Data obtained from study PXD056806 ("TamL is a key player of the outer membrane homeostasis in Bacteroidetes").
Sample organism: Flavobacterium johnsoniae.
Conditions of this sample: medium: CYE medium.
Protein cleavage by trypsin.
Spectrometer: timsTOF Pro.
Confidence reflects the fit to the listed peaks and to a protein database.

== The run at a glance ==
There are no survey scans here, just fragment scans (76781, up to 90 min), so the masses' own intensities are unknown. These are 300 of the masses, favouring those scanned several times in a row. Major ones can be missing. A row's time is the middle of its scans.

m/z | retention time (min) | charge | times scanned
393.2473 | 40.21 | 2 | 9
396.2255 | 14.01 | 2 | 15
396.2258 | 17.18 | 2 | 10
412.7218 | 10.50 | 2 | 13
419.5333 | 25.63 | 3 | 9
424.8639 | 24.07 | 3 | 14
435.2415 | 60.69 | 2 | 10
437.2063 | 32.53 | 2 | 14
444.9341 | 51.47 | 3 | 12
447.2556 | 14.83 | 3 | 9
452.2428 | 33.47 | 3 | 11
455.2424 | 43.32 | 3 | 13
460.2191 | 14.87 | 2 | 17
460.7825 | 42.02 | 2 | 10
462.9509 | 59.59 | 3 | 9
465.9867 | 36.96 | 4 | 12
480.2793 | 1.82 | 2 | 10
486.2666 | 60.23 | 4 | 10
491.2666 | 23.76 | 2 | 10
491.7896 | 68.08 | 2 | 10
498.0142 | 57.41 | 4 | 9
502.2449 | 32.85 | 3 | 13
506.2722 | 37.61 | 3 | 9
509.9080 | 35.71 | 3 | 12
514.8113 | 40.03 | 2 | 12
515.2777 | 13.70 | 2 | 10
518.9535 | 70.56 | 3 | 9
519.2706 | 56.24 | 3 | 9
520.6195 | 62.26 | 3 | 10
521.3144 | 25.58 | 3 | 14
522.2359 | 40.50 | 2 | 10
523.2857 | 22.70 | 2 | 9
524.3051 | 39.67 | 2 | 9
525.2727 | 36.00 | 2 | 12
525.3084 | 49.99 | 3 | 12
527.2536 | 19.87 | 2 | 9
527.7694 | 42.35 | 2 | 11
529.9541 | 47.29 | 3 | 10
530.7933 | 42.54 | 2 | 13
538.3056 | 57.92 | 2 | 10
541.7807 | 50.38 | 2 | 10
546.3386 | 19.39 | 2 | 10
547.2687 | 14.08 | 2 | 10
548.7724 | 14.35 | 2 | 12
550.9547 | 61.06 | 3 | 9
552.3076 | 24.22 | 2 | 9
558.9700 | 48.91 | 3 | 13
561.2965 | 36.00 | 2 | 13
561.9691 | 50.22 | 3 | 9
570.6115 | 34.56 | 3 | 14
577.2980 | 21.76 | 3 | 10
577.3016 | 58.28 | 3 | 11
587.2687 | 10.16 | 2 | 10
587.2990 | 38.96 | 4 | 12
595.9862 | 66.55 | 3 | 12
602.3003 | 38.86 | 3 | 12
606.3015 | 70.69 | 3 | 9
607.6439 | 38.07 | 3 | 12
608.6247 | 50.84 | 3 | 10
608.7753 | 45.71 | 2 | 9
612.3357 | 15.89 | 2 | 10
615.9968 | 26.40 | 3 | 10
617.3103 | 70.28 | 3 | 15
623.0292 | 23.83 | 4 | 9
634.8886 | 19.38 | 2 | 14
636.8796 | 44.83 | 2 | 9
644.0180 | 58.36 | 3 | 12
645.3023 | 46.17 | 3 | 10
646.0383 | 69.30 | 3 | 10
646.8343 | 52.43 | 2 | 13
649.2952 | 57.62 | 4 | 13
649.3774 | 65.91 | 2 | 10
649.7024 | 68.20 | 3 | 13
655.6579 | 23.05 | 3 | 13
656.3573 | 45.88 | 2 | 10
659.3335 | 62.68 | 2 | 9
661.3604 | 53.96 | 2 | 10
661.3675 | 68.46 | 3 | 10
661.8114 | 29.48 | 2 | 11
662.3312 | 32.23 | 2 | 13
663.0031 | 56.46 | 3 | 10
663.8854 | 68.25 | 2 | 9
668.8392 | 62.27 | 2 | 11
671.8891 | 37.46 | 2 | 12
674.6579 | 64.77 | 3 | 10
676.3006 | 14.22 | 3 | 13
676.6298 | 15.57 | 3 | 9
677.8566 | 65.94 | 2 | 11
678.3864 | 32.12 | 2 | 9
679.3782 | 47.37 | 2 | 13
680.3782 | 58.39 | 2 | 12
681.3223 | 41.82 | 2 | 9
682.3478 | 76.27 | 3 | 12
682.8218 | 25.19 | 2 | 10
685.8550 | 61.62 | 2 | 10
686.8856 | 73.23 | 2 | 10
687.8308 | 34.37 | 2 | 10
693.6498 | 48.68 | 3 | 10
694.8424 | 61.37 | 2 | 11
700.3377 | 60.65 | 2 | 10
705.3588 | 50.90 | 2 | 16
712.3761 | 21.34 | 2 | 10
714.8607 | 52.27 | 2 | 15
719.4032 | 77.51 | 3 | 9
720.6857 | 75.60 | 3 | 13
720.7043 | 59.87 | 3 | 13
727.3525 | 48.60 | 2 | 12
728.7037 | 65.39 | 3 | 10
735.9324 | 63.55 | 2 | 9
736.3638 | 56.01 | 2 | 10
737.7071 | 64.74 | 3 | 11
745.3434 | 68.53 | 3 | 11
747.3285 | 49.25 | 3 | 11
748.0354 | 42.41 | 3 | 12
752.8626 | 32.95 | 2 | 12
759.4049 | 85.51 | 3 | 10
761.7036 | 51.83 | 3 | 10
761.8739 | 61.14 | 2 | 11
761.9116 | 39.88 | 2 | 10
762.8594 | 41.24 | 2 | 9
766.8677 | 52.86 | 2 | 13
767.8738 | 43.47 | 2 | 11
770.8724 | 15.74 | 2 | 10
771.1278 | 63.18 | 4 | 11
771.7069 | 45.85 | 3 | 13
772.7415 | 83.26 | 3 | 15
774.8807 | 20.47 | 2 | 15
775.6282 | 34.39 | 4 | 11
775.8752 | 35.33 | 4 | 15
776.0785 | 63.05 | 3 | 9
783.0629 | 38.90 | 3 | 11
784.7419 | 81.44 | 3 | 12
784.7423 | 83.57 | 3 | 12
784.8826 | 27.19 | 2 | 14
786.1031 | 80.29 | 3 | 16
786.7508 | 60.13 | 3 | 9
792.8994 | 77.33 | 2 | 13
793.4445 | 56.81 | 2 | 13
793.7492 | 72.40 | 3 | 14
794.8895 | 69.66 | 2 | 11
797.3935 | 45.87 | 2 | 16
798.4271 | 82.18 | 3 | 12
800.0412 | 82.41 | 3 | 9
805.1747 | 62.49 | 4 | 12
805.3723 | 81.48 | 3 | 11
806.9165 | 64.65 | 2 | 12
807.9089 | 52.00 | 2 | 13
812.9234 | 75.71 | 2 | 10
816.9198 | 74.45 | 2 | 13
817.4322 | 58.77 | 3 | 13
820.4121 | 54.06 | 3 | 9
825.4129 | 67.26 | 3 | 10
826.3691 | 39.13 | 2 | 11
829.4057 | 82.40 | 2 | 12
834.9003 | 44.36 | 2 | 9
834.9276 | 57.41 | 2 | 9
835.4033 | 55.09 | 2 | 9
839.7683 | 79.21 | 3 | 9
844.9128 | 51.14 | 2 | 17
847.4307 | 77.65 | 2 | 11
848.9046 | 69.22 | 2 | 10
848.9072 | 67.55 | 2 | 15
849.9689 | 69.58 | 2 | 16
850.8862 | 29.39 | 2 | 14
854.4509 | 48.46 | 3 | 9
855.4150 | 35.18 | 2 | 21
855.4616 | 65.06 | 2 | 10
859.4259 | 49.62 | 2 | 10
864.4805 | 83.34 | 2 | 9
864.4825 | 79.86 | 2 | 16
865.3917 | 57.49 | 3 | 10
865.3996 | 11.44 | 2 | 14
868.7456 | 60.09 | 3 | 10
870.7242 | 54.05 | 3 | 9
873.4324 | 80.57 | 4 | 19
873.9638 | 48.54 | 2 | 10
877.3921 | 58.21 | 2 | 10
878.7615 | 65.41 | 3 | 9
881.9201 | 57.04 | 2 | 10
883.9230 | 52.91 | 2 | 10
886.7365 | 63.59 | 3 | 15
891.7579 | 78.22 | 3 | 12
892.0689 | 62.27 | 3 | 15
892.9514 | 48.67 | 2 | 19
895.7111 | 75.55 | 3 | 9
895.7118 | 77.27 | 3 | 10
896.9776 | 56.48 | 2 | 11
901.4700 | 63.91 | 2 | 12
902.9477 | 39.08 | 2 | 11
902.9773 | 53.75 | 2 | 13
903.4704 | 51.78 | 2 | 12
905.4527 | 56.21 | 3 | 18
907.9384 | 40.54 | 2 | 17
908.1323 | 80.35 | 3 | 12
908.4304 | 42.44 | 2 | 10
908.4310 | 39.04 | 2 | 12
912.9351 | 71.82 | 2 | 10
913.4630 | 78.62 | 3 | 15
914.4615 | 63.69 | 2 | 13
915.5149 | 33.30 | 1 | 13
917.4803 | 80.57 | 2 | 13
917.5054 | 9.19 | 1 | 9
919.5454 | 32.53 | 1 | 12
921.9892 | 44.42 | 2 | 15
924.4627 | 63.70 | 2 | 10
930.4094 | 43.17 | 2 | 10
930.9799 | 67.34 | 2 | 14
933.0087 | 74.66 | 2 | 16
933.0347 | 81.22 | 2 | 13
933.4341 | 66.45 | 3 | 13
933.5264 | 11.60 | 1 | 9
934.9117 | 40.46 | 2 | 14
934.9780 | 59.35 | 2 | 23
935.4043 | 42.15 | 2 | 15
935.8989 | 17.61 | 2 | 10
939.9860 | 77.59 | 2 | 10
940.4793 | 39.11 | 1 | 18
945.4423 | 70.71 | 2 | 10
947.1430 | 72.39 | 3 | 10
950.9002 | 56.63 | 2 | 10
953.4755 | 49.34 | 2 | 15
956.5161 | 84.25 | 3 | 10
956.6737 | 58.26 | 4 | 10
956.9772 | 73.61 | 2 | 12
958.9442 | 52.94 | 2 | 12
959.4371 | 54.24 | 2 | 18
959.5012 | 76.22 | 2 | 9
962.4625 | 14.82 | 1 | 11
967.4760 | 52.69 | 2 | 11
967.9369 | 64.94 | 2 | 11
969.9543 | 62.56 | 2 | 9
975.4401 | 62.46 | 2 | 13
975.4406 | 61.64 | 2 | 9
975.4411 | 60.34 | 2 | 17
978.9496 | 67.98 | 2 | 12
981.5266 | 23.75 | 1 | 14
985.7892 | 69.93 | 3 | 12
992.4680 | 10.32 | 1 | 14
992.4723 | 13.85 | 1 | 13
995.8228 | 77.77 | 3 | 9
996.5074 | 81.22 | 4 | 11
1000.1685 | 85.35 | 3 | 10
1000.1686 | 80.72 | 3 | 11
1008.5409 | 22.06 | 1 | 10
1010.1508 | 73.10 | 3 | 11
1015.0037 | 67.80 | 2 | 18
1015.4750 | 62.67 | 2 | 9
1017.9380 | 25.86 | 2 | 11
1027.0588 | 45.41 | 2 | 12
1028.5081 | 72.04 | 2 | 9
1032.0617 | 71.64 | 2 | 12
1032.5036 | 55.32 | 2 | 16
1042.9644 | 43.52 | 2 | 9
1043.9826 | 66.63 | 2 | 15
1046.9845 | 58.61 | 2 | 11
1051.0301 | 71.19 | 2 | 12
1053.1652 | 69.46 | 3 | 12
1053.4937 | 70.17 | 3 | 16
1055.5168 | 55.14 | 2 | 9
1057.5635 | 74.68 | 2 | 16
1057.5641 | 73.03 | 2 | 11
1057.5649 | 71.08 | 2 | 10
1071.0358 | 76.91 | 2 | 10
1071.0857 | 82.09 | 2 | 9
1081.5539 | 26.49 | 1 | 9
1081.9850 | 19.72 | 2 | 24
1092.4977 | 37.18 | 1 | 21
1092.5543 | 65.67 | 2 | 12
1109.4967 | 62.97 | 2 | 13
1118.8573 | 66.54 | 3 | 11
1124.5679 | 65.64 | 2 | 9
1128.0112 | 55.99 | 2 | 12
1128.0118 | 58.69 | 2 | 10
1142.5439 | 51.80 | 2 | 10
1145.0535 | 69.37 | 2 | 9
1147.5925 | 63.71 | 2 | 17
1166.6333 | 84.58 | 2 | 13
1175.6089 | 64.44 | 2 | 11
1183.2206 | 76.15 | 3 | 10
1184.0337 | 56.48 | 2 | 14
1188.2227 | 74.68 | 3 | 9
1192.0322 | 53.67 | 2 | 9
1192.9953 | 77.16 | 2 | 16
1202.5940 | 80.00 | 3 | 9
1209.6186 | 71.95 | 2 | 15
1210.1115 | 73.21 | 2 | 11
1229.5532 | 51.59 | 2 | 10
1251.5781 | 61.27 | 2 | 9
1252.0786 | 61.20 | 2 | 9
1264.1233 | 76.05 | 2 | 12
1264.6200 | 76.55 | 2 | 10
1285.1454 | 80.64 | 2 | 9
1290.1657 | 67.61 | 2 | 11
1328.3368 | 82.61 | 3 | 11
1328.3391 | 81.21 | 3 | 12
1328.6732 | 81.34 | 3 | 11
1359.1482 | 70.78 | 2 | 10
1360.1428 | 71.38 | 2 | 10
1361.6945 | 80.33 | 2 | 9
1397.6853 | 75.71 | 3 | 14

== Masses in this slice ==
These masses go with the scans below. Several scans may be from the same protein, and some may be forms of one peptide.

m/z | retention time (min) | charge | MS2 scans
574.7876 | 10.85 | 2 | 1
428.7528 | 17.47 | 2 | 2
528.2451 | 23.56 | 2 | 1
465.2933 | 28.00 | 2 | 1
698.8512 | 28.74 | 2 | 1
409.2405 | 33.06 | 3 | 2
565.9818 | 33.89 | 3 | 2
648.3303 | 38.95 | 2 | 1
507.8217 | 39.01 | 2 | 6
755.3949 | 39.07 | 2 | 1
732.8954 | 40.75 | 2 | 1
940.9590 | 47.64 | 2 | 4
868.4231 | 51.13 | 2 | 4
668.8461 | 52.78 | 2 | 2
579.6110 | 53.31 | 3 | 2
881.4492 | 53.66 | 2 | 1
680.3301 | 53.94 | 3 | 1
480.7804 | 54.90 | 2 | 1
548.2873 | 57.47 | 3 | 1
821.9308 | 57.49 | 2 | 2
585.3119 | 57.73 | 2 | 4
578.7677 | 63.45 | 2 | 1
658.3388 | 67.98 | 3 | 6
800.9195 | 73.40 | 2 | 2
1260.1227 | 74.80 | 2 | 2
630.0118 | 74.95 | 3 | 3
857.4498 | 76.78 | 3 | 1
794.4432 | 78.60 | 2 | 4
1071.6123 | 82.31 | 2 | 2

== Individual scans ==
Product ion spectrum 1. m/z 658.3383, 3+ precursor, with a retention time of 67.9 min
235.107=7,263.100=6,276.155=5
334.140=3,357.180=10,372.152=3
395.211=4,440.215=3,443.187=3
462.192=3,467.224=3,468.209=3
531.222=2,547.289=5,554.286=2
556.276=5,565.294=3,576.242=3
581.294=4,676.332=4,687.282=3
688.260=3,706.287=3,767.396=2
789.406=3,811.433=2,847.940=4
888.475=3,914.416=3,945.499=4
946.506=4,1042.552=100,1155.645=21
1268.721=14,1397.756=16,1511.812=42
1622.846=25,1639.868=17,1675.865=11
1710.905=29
Top candidate: DFAQNELLPGVIERDEK
P(correct): 0.99
Close rivals: -
Source protein: Cyclohex-1-ene-1-carbonyl-CoA dehydrogenase (SAMN05444388_103441, A0A1M5LF86)
Fragment matches:
  1042.55 y(9)
  1511.81 y(13)
  1710.91 y(15)
  1622.85 y(14)-NH3
  1155.65 y(10)
  1639.87 y(14)
  1397.76 y(12)
  1268.72 y(11)
  357.18 internal NEL
  235.11 a(2)
  263.10 b(2)
  276.16 y(2)
  547.29 y(4)
  946.51 y(8) isotope
  676.33 y(5)
  945.50 y(8)
  395.21 y(6)++
  687.28 b(6)-H2O
  372.15 internal QNE
  334.14 b(3)
  576.24 b(5)
  914.42 b(8)-NH3
  888.48 y(7)
  462.19 b(4)
  789.41 y(6)
  443.19 internal AQNE
  688.26 b(6)-NH3
  811.43 y(14)-H2O++

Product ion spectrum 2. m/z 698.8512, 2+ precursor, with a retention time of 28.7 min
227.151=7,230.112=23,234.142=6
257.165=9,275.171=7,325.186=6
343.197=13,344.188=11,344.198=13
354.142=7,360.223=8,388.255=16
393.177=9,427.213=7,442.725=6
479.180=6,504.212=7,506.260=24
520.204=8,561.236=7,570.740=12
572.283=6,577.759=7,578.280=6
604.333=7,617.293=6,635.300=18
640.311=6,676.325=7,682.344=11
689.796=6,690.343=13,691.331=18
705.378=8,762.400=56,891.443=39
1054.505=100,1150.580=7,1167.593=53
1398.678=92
Top candidate: TQIYEGTSEIQK
P(correct): 0.99
Close rivals: -
Source protein: Cyclohex-1-ene-1-carbonyl-CoA dehydrogenase (SAMN05444388_103441, A0A1M5LF86)
Fragment matches:
  1054.51 y(9)
  762.40 y(7)
  1167.59 y(10)
  891.44 y(8)
  506.26 b(4)
  230.11 b(2)
  635.30 b(5)
  388.26 y(3)
  690.34 prec-NH3++
  343.20 b(3)
  344.19 y(6)-H2O++
  705.38 y(6)
  604.33 y(5)
  275.17 y(2)
  325.19 b(3)-H2O
  617.29 b(5)-H2O

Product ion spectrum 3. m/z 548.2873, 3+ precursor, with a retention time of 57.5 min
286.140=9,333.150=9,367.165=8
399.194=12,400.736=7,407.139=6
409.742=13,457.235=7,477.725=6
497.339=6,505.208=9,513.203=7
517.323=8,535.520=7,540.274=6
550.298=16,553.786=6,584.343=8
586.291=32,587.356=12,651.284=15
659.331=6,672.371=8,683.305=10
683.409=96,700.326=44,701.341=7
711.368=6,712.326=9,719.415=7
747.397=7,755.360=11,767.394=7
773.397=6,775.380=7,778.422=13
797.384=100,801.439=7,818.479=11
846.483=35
Top candidate: VGLKVDAYPNYEFK
P(correct): 0.90
Close rivals: -
Source protein: Membrane fusion protein, multidrug efflux system (SAMN05444388_102477, A0A1M5JDU9)
Fragment matches:
  797.38 y(6)
  683.41 b(7)
  700.33 y(5)
  846.48 b(8)
  586.29 y(4)
  399.19 y(6)++
  818.48 a(8)
  683.31 y(5)-NH3
  286.14 internal VDA
  497.34 b(5)

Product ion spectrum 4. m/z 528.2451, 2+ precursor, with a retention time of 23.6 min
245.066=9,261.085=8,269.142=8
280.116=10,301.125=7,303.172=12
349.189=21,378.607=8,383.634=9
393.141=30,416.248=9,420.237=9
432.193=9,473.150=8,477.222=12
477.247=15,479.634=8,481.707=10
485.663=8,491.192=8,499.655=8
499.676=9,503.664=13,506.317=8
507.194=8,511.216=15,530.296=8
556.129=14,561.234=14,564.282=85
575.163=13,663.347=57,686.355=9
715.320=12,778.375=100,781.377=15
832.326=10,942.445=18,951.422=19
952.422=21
Top candidate: NYDVSGAMAK
P(correct): 0.99
Close rivals: -
Source protein: Cyclohex-1-ene-1-carbonyl-CoA dehydrogenase (SAMN05444388_103441, A0A1M5LF86)
Fragment matches:
  778.38 y(8)
  564.28 y(6)
  663.35 y(7)
  393.14 b(3)
  349.19 y(3)
  477.25 y(5)
  561.23 b(5)-H2O
  261.09 b(2)-NH3

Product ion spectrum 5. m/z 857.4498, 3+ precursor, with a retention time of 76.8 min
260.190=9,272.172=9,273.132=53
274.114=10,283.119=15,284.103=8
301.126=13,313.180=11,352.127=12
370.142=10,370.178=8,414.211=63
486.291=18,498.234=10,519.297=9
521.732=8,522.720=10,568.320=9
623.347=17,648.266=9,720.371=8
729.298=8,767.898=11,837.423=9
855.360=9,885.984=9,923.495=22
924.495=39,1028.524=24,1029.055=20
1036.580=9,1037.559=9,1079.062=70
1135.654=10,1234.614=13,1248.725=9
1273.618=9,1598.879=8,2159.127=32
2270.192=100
Top candidate: NWITN(+0.98)GNTASVYLVIAQTHPELK
P(correct): 0.55
Close rivals: NWITNGN(+0.98)TASVYLVIAQTHPELK - 0.10
These differ only in where the modification sits.
Source protein: Cyclohex-1-ene-1-carbonyl-CoA dehydrogenase (SAMN05444388_103441, A0A1M5LF86), if the peptide is right
Fragment matches (top candidate):
  2270.19 y(21)
  1079.06 y(20)++
  414.21 b(3)
  273.13 a(2)
  1028.52 y(19)++
  923.50 y(8)
  486.29 y(4)
  623.35 y(5)
  283.12 b(2)-H2O
  301.13 b(2)
  498.23 b(4)-NH3
  1135.65 y(10)
  568.32 y(10)++
  1248.73 y(11)
  1036.58 y(9)
  284.10 b(2)-NH3

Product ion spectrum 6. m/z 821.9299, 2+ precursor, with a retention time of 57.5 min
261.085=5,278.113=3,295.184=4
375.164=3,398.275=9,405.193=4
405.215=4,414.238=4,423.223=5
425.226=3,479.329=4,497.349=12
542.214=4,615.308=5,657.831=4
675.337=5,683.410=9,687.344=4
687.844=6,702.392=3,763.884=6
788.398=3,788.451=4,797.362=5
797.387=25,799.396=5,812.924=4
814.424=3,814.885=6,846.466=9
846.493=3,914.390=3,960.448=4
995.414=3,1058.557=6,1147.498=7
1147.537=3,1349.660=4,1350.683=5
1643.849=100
Same neutral mass as scan 3, at another charge and at about the same time. Shared peaks include scan 3's b(5), b(7), b(8) and y(6).
Top candidate: VGLKVDAYPNYEFK
P(correct): 0.99
Close rivals: -
Source protein: Membrane fusion protein, multidrug efflux system (SAMN05444388_102477, A0A1M5JDU9)
Fragment matches:
  797.39 y(6)
  497.35 b(5)
  398.28 b(4)
  683.41 b(7)
  846.47 b(8)
  763.88 y(13)-NH3++
  423.22 y(3)
  675.34 b(12)++
  812.92 prec-H2O++
  414.24 internal KVDA
  960.45 y(7)
  405.22 y(3)-H2O
  687.34 y(11)++
  479.33 b(5)-H2O
  1349.66 b(12)
  375.16 internal YPN

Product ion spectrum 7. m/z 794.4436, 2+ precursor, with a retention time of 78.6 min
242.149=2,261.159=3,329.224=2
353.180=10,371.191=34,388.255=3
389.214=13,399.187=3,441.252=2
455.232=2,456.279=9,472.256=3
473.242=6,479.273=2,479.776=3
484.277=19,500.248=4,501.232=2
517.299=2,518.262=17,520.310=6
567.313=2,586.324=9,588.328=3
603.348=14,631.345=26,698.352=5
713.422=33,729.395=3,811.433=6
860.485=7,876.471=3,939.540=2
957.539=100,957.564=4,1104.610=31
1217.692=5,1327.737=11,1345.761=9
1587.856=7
Top candidate: IEQLFPFPVEQIK
P(correct): 0.99
Close rivals: -
Source protein: oxoglutarate dehydrogenase (succinyl-transferring) (SAMN05444388_101694, A0A1M6QCM0)
Fragment matches:
  957.54 y(8)
  371.19 b(3)
  713.42 y(6)
  1104.61 y(9)
  631.35 b(5)
  484.28 b(4)
  518.26 internal EQLF
  603.35 a(5)
  1327.74 y(11)-H2O
  353.18 b(3)-H2O
  1345.76 y(11)
  456.28 a(4)
  860.49 y(7)
  473.24 internal FPVE
  698.35 internal PFPVEQ
  1217.69 y(10)
  388.26 y(3)
  261.16 internal LF
  729.40 y(12)-NH3++
  517.30 y(4)
  479.27 y(8)++
  567.31 internal PVEQI
  939.54 y(8)-H2O
  441.25 internal PFPV
  242.15 internal QL

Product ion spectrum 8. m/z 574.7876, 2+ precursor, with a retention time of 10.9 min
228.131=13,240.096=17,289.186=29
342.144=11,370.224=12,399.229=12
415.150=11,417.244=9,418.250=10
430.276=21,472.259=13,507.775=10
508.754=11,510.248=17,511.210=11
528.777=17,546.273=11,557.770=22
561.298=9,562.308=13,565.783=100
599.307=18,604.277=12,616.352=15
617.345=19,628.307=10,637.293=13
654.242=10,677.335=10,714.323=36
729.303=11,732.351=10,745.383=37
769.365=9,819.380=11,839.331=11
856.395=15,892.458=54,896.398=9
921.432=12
Top candidate: QQFEQAQAAK
P(correct): 0.99
Close rivals: -
Source protein: Membrane fusion protein, multidrug efflux system (SAMN05444388_102477, A0A1M5JDU9)
Fragment matches:
  565.78 prec-H2O++
  892.46 y(8)
  745.38 y(7)
  714.32 b(6)-H2O
  289.19 y(3)
  599.31 y(6)-NH3
  240.10 b(2)-NH3
  616.35 y(6)
  417.24 y(4)

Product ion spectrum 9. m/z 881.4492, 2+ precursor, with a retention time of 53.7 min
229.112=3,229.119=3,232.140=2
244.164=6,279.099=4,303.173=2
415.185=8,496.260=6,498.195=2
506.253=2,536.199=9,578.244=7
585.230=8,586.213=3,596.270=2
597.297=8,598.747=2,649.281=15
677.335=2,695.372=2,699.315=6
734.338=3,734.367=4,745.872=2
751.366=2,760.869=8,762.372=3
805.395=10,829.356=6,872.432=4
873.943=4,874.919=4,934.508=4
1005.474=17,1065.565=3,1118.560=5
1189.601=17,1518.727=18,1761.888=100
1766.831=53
Top candidate: GSDTHSLMFTDVKVPK
P(correct): 0.90
Close rivals: -
Source protein: Cyclohex-1-ene-1-carbonyl-CoA dehydrogenase (SAMN05444388_103441, A0A1M5LF86)
Fragment matches:
  1761.89 prec
  1518.73 b(14)
  415.19 b(8)++
  585.23 b(6)
  244.16 y(2)
  829.36 b(8)
  872.43 prec-H2O++
  751.37 b(14)-NH3++
  498.20 b(5)

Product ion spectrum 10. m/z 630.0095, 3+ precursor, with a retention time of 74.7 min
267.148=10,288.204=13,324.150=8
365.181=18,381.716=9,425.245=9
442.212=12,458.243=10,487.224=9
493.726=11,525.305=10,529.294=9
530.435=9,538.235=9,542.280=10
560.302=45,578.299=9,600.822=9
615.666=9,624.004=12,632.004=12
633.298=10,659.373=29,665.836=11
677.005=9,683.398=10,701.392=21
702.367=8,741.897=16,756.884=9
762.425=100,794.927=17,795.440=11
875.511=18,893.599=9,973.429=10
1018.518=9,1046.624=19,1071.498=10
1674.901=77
Top candidate: NVSWENLGLIPNTFRK
P(correct): 0.90
Close rivals: -
Source protein: UDP-N-acetylglucosamine 1-carboxyvinyltransferase (murA, A0A1M5KM26)
Fragment matches:
  762.43 y(6)
  1674.90 y(14)
  701.39 y(12)++
  875.51 y(7)
  624.00 prec-H2O+++
  381.72 y(6)++
  487.22 b(4)

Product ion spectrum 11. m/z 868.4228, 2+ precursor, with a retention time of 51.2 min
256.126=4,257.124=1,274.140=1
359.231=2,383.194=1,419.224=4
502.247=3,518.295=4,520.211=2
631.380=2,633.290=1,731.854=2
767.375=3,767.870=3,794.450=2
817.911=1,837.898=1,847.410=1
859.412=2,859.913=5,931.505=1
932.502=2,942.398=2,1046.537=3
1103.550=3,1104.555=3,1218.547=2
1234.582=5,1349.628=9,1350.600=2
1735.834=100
Top candidate: TTAIDMGDHYLVNGTK
P(correct): 0.99
Close rivals: -
Source protein: Cyclohex-1-ene-1-carbonyl-CoA dehydrogenase (SAMN05444388_103441, A0A1M5LF86)
Fragment matches:
  1735.83 prec
  1349.63 y(12)
  1234.58 y(11)
  859.91 prec-NH3++
  518.30 y(5)
  256.13 b(3)-H2O
  419.22 y(4)
  767.87 y(14)++ isotope
  502.25 b(5)
  1104.56 y(10) isotope
  1103.55 y(10)
  767.38 y(14)++
  1046.54 y(9)
  1218.55 b(11)
  794.45 y(7)
  942.40 b(9)
  859.41 prec-H2O++
  631.38 y(6)
  731.85 y(13)++
  274.14 b(3)
  931.51 y(8)
  633.29 b(6)
  817.91 y(15)++

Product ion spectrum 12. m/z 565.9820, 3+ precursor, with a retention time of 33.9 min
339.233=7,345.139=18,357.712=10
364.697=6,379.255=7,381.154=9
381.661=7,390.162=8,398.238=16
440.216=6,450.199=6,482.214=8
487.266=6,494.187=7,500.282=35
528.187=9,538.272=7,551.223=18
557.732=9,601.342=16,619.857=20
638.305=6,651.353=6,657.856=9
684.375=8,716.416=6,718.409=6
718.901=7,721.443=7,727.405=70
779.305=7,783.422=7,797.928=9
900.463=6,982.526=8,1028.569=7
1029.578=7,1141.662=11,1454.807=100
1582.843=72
Top candidate: IEGGTPLKGEITPQGAK
P(correct): 0.99
Close rivals: -
Source protein: UDP-N-acetylglucosamine 1-carboxyvinyltransferase (murA, A0A1M5KM26)
Fragment matches:
  1582.84 y(16)
  727.41 y(15)++
  500.28 y(5)
  619.86 y(12)++
  345.14 internal EGGT
  601.34 y(6)
  1141.66 y(11)
  357.71 y(7)++
  982.53 b(10)
  1029.58 y(10) isotope
  718.90 y(15)-NH3++
  783.42 y(16)-NH3++
  1028.57 y(10)
  900.46 y(9)
  440.22 b(5)-H2O
  718.41 y(15)-H2O++

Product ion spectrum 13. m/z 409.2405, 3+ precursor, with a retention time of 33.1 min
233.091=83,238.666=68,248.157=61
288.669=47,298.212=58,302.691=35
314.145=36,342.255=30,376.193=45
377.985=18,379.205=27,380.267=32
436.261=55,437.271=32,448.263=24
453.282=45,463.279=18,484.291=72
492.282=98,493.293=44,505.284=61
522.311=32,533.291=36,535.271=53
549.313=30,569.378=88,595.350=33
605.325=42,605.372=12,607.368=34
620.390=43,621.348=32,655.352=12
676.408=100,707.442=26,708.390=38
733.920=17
Top candidate: HKGINALIMTK
P(correct): 0.99
Close rivals: -
Source protein: Cyclohex-1-ene-1-carbonyl-CoA dehydrogenase (SAMN05444388_103441, A0A1M5LF86)
Fragment matches:
  676.41 y(6)
  492.28 y(4)
  248.16 y(2)
  298.21 internal ALI
  436.26 b(4)
  533.29 b(5)-NH3
  621.35 b(6)
  379.21 y(3)
  605.37 y(5)

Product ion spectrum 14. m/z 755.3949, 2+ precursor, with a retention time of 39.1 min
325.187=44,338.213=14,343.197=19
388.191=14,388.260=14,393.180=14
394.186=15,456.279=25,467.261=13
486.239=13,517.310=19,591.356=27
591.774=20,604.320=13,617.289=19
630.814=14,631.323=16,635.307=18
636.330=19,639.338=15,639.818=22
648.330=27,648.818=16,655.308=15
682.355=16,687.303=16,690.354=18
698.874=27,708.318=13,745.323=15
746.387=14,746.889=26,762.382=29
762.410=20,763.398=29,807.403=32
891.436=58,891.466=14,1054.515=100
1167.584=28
Against scan 2, this peptide measures about 113.09 Da heavier. Shared peaks include scan 2's y(3), y(5), y(7), y(8), y(9) and y(10). Shifted by that mass: that scan's b(2) to 343.20 (b(3) here), b(3) to 456.28 (b(4) here).
Top candidate: ITQIYEGTSEIQK
P(correct): 0.99
Close rivals: -
Source protein: Cyclohex-1-ene-1-carbonyl-CoA dehydrogenase (SAMN05444388_103441, A0A1M5LF86)
Fragment matches:
  1054.52 y(9)
  891.44 y(8)
  325.19 b(3)-H2O
  1167.58 y(10)
  648.33 y(11)++
  746.89 prec-NH3++
  456.28 b(4)
  639.82 y(11)-NH3++
  762.41 y(7)
  343.20 b(3)
  388.26 y(3)
  746.39 prec-H2O++
  604.32 y(5)

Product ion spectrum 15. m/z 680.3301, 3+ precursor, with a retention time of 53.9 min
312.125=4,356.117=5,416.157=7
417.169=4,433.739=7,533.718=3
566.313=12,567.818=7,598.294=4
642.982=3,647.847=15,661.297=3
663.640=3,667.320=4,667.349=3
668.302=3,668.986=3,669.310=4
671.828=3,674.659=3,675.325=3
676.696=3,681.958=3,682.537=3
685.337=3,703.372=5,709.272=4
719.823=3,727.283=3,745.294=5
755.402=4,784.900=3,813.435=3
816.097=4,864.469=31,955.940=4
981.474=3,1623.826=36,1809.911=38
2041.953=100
Top candidate: NDWGGSQYPAVPGHEIVGR
P(correct): 0.90
Close rivals: -
Source protein: Uncharacterized zinc-type alcohol dehydrogenase-like protein (SAMN05444388_104292, A0A1M6UQY6)
Fragment matches:
  1809.91 y(17)
  1623.83 y(16)
  864.47 y(8)
  647.85 y(12)++
  566.31 y(11)++
  416.16 b(3)
  703.37 y(13)-NH3++
  745.29 b(7)
  755.40 y(14)++
  727.28 b(7)-H2O
  674.66 prec-NH3+++

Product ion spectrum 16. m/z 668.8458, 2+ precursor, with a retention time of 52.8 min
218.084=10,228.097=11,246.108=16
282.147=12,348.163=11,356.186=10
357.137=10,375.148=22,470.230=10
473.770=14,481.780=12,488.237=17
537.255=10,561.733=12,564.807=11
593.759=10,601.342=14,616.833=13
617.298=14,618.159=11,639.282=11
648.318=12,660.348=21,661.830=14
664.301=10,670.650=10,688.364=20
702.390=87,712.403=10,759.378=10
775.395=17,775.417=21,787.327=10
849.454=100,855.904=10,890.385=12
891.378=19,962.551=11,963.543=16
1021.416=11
Top candidate: SASEIFTQNALR
P(correct): 0.90
Close rivals: -
Source protein: Uncharacterized protein (Fjoh_0752, A5FLY0)
Fragment matches:
  849.45 y(7)
  702.39 y(6)
  375.15 b(4)
  488.24 b(5)
  246.11 b(3)
  617.30 b(6)-H2O
  601.34 y(5)
  481.78 y(8)++
  228.10 b(3)-H2O
  962.55 y(8)
  470.23 b(5)-H2O
  357.14 b(4)-H2O

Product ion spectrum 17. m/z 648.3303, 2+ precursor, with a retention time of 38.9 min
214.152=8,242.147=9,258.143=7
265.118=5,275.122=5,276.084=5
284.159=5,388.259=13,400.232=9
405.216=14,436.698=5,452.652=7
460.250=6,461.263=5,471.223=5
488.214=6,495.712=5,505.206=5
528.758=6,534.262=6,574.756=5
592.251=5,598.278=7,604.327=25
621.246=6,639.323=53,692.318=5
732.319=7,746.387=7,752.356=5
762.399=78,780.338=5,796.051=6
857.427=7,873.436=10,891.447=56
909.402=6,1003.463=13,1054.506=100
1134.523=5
Relative to scan 2, the neutral mass is about 101.04 Da lighter. Recurring here: that scan's y(3), y(5), y(7), y(8) and y(9). Shifted by that mass: that scan's b(4) to 405.22 (b(3) here), b(5) to 534.26 (b(4) here).
Top candidate: QIYEGTSEIQK
P(correct): 0.99
Close rivals: -
Source protein: Cyclohex-1-ene-1-carbonyl-CoA dehydrogenase (SAMN05444388_103441, A0A1M5LF86)
Fragment matches:
  1054.51 y(9)
  762.40 y(7)
  891.45 y(8)
  639.32 prec-H2O++
  604.33 y(5)
  405.22 b(3)
  388.26 y(3)
  1003.46 b(9)-H2O
  873.44 y(8)-H2O
  242.15 b(2)
  214.15 a(2)
  258.14 y(2)-NH3
  534.26 b(4)
  692.32 b(6)

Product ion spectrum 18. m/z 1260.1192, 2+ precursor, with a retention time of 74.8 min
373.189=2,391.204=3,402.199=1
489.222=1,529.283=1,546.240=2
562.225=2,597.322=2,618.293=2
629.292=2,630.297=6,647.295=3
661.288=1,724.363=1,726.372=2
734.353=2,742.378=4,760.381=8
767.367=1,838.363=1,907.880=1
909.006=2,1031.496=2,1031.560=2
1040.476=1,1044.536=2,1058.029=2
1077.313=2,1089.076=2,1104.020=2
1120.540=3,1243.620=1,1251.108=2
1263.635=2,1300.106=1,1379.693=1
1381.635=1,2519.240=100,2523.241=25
Top candidate: SSGSGLGTIPVSDTNDKGLDNIQML
P(correct): 0.60
Close rivals: -
Source protein: Uncharacterized protein (Fjoh_0752, A5FLY0), if the peptide is right
Fragment matches:
  760.38 b(9)
  742.38 b(9)-H2O
  647.30 b(8)
  391.20 y(3)
  1120.54 b(23)-NH3++
  373.19 y(3)-H2O
  1031.56 y(9)
  629.29 b(8)-H2O
  1251.11 prec-H2O++
  1243.62 y(11)-NH3
  489.22 b(6)

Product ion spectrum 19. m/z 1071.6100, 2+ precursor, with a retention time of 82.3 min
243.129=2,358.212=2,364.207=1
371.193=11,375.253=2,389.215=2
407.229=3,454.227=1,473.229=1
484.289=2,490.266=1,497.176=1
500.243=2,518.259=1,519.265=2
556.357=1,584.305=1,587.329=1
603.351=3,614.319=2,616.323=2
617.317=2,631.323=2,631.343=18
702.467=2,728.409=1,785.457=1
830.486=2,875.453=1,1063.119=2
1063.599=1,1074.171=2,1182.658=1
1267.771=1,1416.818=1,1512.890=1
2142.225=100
Compared with scan 7, the neutral mass is about 554.33 Da heavier. Shared peaks include that scan's b(3) and b(5). Shifted by that mass: scan 7's y(6) to 1267.77 (y(11) here).
Top candidate: IEQLFPFPVEQIKEIIAK
P(correct): 0.60
Close rivals: -
Source protein: oxoglutarate dehydrogenase (succinyl-transferring) (SAMN05444388_101694, A0A1M6QCM0), if the peptide is right
Fragment matches:
  2142.23 prec
  631.34 b(5)
  371.19 b(3)
  603.35 a(5)
  1063.12 prec-NH3++
  358.21 internal LFP
  614.32 b(5)-NH3
  875.45 b(7)
  728.41 b(6)
  1267.77 y(11)
  518.26 internal EQLF

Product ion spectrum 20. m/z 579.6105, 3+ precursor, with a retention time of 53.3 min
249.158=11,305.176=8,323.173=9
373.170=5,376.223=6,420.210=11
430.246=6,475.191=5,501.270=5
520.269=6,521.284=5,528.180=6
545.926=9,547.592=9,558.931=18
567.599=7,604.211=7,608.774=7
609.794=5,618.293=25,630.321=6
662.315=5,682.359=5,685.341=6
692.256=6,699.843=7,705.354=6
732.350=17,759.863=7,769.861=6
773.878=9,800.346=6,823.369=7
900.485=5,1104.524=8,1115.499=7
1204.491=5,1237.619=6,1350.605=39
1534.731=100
Compared with scan 11, the neutral mass is about 0.98 Da heavier. Shifted by that mass, divided by the ion's charge: that scan's y(4) to 420.21, y(12) to 1350.61, y(13)++ to 732.35.
Top candidate: TTAIDMGDHYLVN(+0.98)GTK
P(correct): 0.85
Close rivals: -
Source protein: Cyclohex-1-ene-1-carbonyl-CoA dehydrogenase (SAMN05444388_103441, A0A1M5LF86)
Fragment matches:
  1534.73 y(14)
  1350.61 y(12)
  618.29 y(11)++
  732.35 y(13)++
  420.21 y(4)
  545.93 y(15)+++
  376.22 internal YLV
  501.27 y(5)-H2O
  373.17 internal VN(+0.98)GT

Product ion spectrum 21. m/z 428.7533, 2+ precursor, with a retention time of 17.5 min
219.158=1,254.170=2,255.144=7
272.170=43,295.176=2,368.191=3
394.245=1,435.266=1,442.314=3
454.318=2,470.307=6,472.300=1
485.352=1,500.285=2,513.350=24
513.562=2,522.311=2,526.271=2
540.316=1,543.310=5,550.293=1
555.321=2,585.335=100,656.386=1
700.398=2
Top candidate: SLLRDPR
P(correct): 0.99
Close rivals: -
Source protein: oxoglutarate dehydrogenase (succinyl-transferring) (SAMN05444388_101694, A0A1M6QCM0)
Fragment matches:
  585.34 b(5)
  272.17 y(2)
  255.14 y(2)-NH3
  470.31 b(4)
  543.31 y(4)
  442.31 a(4)
  526.27 y(4)-NH3
  656.39 y(5)

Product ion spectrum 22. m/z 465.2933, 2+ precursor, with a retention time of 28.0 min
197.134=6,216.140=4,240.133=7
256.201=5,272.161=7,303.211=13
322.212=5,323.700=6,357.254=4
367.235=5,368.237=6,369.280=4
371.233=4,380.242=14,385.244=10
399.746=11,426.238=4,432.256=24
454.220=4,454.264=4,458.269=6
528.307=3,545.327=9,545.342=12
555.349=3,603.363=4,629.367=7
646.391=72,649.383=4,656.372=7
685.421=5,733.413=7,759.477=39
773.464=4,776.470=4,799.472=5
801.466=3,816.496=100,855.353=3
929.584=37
Top candidate: LGITIEKR
P(correct): 0.99
Close rivals: -
Source protein: UDP-N-acetylglucosamine 1-carboxyvinyltransferase (murA, A0A1M5KM26)
Fragment matches:
  816.50 y(7)
  646.39 y(5)
  759.48 y(6)
  929.58 prec
  432.26 y(3)
  380.24 y(6)++
  303.21 y(2)
  545.34 y(4)
  399.75 y(7)-H2O++
  385.24 b(4)
  272.16 internal GIT
  629.37 y(5)-NH3
  323.70 y(5)++
  256.20 a(3)
  367.24 b(4)-H2O
  799.47 y(7)-NH3
  371.23 y(6)-H2O++
  357.25 a(4)
  528.31 y(4)-NH3

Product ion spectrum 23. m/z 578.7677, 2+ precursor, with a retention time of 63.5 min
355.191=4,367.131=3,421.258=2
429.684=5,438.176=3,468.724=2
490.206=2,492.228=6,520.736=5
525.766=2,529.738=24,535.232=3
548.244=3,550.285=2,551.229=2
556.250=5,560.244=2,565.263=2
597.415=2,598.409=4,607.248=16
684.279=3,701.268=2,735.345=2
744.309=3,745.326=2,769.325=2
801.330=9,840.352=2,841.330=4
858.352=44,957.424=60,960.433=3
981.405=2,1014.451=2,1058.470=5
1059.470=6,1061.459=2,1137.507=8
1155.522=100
Top candidate: ANINHESEDK
P(correct): 0.90
Close rivals: -
Source protein: SusC-like TonB-dependent receptor (Fjoh_3556, A5FE06)
Fragment matches:
  858.35 y(7)
  607.25 y(5)
  429.68 y(7)++
  841.33 y(7)-NH3
  744.31 y(6)
  840.35 y(7)-H2O

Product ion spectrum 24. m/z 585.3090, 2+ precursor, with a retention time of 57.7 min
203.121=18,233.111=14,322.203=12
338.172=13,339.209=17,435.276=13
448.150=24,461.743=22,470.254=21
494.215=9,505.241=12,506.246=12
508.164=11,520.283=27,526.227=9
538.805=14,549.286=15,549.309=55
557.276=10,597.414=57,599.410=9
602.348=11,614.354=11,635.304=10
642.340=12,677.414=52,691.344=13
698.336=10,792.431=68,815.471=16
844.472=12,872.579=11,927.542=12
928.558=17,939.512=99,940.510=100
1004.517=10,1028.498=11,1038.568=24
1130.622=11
Top candidate: MVFDKNLFR
P(correct): 0.99
Close rivals: -
Source protein: oxoglutarate dehydrogenase (succinyl-transferring) (SAMN05444388_101694, A0A1M6QCM0)
Fragment matches:
  940.51 y(7) isotope
  939.51 y(7)
  792.43 y(6)
  549.31 y(4)
  677.41 y(5)
  1038.57 y(8)
  461.74 y(7)-NH3++
  470.25 y(7)++
  203.12 a(2)
  339.21 y(5)++
  435.28 y(3)
  505.24 internal FDKN

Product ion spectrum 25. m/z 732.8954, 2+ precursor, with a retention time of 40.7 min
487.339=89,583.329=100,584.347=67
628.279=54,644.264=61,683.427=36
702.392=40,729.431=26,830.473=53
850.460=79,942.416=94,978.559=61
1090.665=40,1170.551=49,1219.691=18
Top candidate: SASEIFTQNALRK
P(correct): 0.90
Close rivals: -
Source protein: Uncharacterized protein (Fjoh_0752, A5FLY0)
Fragment matches:
  487.34 y(4)
  584.35 y(5)-NH3
  830.47 y(7)
  729.43 y(6)
  1219.69 y(10)

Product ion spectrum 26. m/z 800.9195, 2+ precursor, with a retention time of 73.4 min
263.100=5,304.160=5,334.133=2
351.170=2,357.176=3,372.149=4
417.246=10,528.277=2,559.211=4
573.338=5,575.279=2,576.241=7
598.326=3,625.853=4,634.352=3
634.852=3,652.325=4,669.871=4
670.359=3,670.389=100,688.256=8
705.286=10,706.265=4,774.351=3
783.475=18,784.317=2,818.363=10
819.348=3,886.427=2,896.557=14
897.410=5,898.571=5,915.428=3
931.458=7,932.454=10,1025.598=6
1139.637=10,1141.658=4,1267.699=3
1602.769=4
Against scan 1, the neutral mass is about 372.17 Da lighter. Shared peaks include that scan's b(2), b(3) and b(5). Moved by the same mass: that scan's y(5) to 304.16 (y(2) here), y(6) to 417.25 (y(3) here), y(8) to 573.34 (y(5) here), y(9) to 670.39 (y(6) here), y(10) to 783.48 (y(7) here).
Top candidate: DFAQNELLPGVIER
P(correct): 0.99
Close rivals: -
Source protein: Cyclohex-1-ene-1-carbonyl-CoA dehydrogenase (SAMN05444388_103441, A0A1M5LF86)
Fragment matches:
  670.39 y(6)
  783.48 y(7)
  896.56 y(8)
  417.25 y(3)
  818.36 b(7)
  705.29 b(6)
  1139.64 y(10)
  688.26 b(6)-NH3
  931.46 b(8)
  576.24 b(5)
  1025.60 y(9)
  573.34 y(5)
  263.10 b(2)
  304.16 y(2)
  669.87 y(12)++
  559.21 b(5)-NH3
  372.15 internal QNE
  634.85 y(11)++ isotope
  357.18 internal NEL
  1267.70 y(11)
  634.35 y(11)++
  334.13 b(3)

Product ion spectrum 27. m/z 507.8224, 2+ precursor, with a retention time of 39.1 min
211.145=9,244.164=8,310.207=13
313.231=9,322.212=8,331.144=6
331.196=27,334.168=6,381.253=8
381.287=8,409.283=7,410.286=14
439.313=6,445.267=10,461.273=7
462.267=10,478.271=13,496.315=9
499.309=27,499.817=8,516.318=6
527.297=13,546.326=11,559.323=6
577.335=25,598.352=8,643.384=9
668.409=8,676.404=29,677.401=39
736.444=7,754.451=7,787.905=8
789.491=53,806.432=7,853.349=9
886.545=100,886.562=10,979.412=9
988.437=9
Top candidate: KPLVVFSPK
P(correct): 0.99
Close rivals: -
Source protein: oxoglutarate dehydrogenase (succinyl-transferring) (SAMN05444388_101694, A0A1M6QCM0)
Fragment matches:
  886.55 y(8)
  789.49 y(7)
  676.40 y(6)
  331.20 y(3)
  499.31 prec-NH3++
  577.34 y(5)
  478.27 y(4)
  643.38 internal PLVVFS
  211.15 b(4)-NH3++
  244.16 y(2)
  322.21 b(3)-NH3
  754.45 b(7)-NH3
  409.28 internal PLVV
  559.32 y(5)-H2O

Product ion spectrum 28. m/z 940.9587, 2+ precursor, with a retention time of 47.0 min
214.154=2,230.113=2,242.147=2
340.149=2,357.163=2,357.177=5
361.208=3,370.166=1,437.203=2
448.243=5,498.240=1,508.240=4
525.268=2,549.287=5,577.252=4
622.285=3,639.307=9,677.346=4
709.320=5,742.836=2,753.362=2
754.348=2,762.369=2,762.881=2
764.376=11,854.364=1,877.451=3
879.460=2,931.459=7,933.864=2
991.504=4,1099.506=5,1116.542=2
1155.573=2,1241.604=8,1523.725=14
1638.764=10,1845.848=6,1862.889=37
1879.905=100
Top candidate: QLDPANSYNLSQTSVDK via the M+1 peak
P(correct): 0.90
Close rivals: -
Source protein: TonB-dependent siderophore receptor (Fjoh_2282, A5FHK9)
Fragment matches:
  1879.91 prec
  1523.73 y(14)
  764.38 y(7)
  1638.76 y(15)
  639.31 b(6)
  1241.60 y(11)
  931.46 prec-H2O++
  448.24 y(4)
  357.18 b(3)
  709.32 b(7)-NH3
  549.29 y(5)
  1099.51 b(10)-NH3
  508.24 b(5)-NH3
  991.50 y(9)
  677.35 y(6)
  622.29 b(6)-NH3
  877.45 y(8)
  361.21 y(3)
  525.27 b(5)
  762.37 y(14)++
  340.15 b(3)-NH3
  753.36 y(14)-H2O++
  1116.54 b(10)
  242.15 b(2)
  437.20 b(4)-NH3
  230.11 internal QT
  214.15 a(2)

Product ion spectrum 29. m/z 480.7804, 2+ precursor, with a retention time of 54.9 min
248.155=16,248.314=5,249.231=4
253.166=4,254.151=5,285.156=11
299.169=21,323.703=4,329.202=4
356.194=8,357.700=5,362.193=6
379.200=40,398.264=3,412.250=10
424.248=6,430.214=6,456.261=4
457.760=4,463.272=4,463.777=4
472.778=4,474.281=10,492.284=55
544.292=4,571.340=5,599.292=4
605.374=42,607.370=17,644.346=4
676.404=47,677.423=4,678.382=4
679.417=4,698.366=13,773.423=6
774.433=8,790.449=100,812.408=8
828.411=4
Against scan 13, the neutral mass is about 265.15 Da lighter. Recurring here: that scan's y(3), y(4), y(5) and y(6). Shifted by that mass: that scan's b(6) to 356.19 (b(4) here).
Top candidate: GINALIMTK
P(correct): 0.99
Close rivals: -
Source protein: Cyclohex-1-ene-1-carbonyl-CoA dehydrogenase (SAMN05444388_103441, A0A1M5LF86)
Fragment matches:
  790.45 y(7)
  492.28 y(4)
  676.40 y(6)
  605.37 y(5)
  379.20 y(3)
  299.17 internal INA
  285.16 b(3)
  474.28 y(4)-H2O
  356.19 b(4)
  773.42 y(7)-NH3

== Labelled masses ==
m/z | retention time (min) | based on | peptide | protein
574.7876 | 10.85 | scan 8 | QQFEQAQAAK | Membrane fusion protein, multidrug efflux system (A0A1M5JDU9)
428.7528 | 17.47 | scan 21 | SLLRDPR | oxoglutarate dehydrogenase (succinyl-transferring) (A0A1M6QCM0)
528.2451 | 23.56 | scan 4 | NYDVSGAMAK | Cyclohex-1-ene-1-carbonyl-CoA dehydrogenase (A0A1M5LF86)
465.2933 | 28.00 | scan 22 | LGITIEKR | murA
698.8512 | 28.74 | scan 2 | TQIYEGTSEIQK | Cyclohex-1-ene-1-carbonyl-CoA dehydrogenase (A0A1M5LF86)
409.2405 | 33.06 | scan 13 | HKGINALIMTK | Cyclohex-1-ene-1-carbonyl-CoA dehydrogenase (A0A1M5LF86)
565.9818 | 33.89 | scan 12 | IEGGTPLKGEITPQGAK | murA
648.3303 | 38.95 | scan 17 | QIYEGTSEIQK | Cyclohex-1-ene-1-carbonyl-CoA dehydrogenase (A0A1M5LF86)
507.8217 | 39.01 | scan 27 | KPLVVFSPK | oxoglutarate dehydrogenase (succinyl-transferring) (A0A1M6QCM0)
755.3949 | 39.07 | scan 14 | ITQIYEGTSEIQK | Cyclohex-1-ene-1-carbonyl-CoA dehydrogenase (A0A1M5LF86)
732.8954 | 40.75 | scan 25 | SASEIFTQNALRK | Uncharacterized protein (A5FLY0)
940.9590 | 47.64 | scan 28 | QLDPANSYNLSQTSVDK via the M+1 peak | TonB-dependent siderophore receptor (A5FHK9)
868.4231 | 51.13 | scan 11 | TTAIDMGDHYLVNGTK | Cyclohex-1-ene-1-carbonyl-CoA dehydrogenase (A0A1M5LF86)
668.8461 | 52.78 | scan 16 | SASEIFTQNALR | Uncharacterized protein (A5FLY0)
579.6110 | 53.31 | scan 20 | TTAIDMGDHYLVN(+0.98)GTK | Cyclohex-1-ene-1-carbonyl-CoA dehydrogenase (A0A1M5LF86)
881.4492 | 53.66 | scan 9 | GSDTHSLMFTDVKVPK | Cyclohex-1-ene-1-carbonyl-CoA dehydrogenase (A0A1M5LF86)
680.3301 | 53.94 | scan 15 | NDWGGSQYPAVPGHEIVGR | Uncharacterized zinc-type alcohol dehydrogenase-like protein (A0A1M6UQY6)
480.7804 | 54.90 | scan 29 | GINALIMTK | Cyclohex-1-ene-1-carbonyl-CoA dehydrogenase (A0A1M5LF86)
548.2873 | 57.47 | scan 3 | VGLKVDAYPNYEFK | Membrane fusion protein, multidrug efflux system (A0A1M5JDU9)
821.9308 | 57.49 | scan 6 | VGLKVDAYPNYEFK | Membrane fusion protein, multidrug efflux system (A0A1M5JDU9)
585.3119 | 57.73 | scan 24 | MVFDKNLFR | oxoglutarate dehydrogenase (succinyl-transferring) (A0A1M6QCM0)
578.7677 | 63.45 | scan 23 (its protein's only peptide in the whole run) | ANINHESEDK | SusC-like TonB-dependent receptor (A5FE06) (rests on one peptide)
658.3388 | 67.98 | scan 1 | DFAQNELLPGVIERDEK | Cyclohex-1-ene-1-carbonyl-CoA dehydrogenase (A0A1M5LF86)
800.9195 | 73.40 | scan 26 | DFAQNELLPGVIER | Cyclohex-1-ene-1-carbonyl-CoA dehydrogenase (A0A1M5LF86)
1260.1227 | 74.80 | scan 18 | SSGSGLGTIPVSDTNDKGLDNIQML (uncertain) | Uncharacterized protein (A5FLY0), if the peptide is right
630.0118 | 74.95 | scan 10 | NVSWENLGLIPNTFRK | murA
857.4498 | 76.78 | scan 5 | NWITN(+0.98)GNTASVYLVIAQTHPELK (uncertain) | Cyclohex-1-ene-1-carbonyl-CoA dehydrogenase (A0A1M5LF86), if the peptide is right
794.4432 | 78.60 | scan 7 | IEQLFPFPVEQIK | oxoglutarate dehydrogenase (succinyl-transferring) (A0A1M6QCM0)
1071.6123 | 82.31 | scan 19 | IEQLFPFPVEQIKEIIAK (uncertain) | oxoglutarate dehydrogenase (succinyl-transferring) (A0A1M6QCM0), if the peptide is right

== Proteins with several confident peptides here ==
- Scans 1, 2, 4, 9, 11, 13, 14, 17, 20, 26 and 29: 10 peptides of Cyclohex-1-ene-1-carbonyl-CoA dehydrogenase (SAMN05444388_103441, A0A1M5LF86). These scans cover residues 18-34, 139-154, 178-188, 206-221, 311-320 and 358-370 of its 380 residues. Scan 5 may belong here too.
- Scans 3, 6 and 8: 2 peptides of Membrane fusion protein, multidrug efflux system (SAMN05444388_102477, A0A1M5JDU9). These scans cover residues 158-167 and 282-295 of its 359 residues.
- Scans 7, 21, 24 and 27: 4 peptides of oxoglutarate dehydrogenase (succinyl-transferring) (SAMN05444388_101694, A0A1M6QCM0). These scans cover residues 765-780, 838-850 and 916-924 of its 924 residues. Scan 19 may belong here too.
- Scans 10, 12 and 22: 3 peptides of UDP-N-acetylglucosamine 1-carboxyvinyltransferase (murA, A0A1M5KM26). These scans cover residues 6-22 and 262-285 of its 437 residues.
- Scans 16 and 25: 2 peptides of Uncharacterized protein (Fjoh_0752, A5FLY0). These scans cover residues 24-36 of its 291 residues. Scan 18 may belong here too.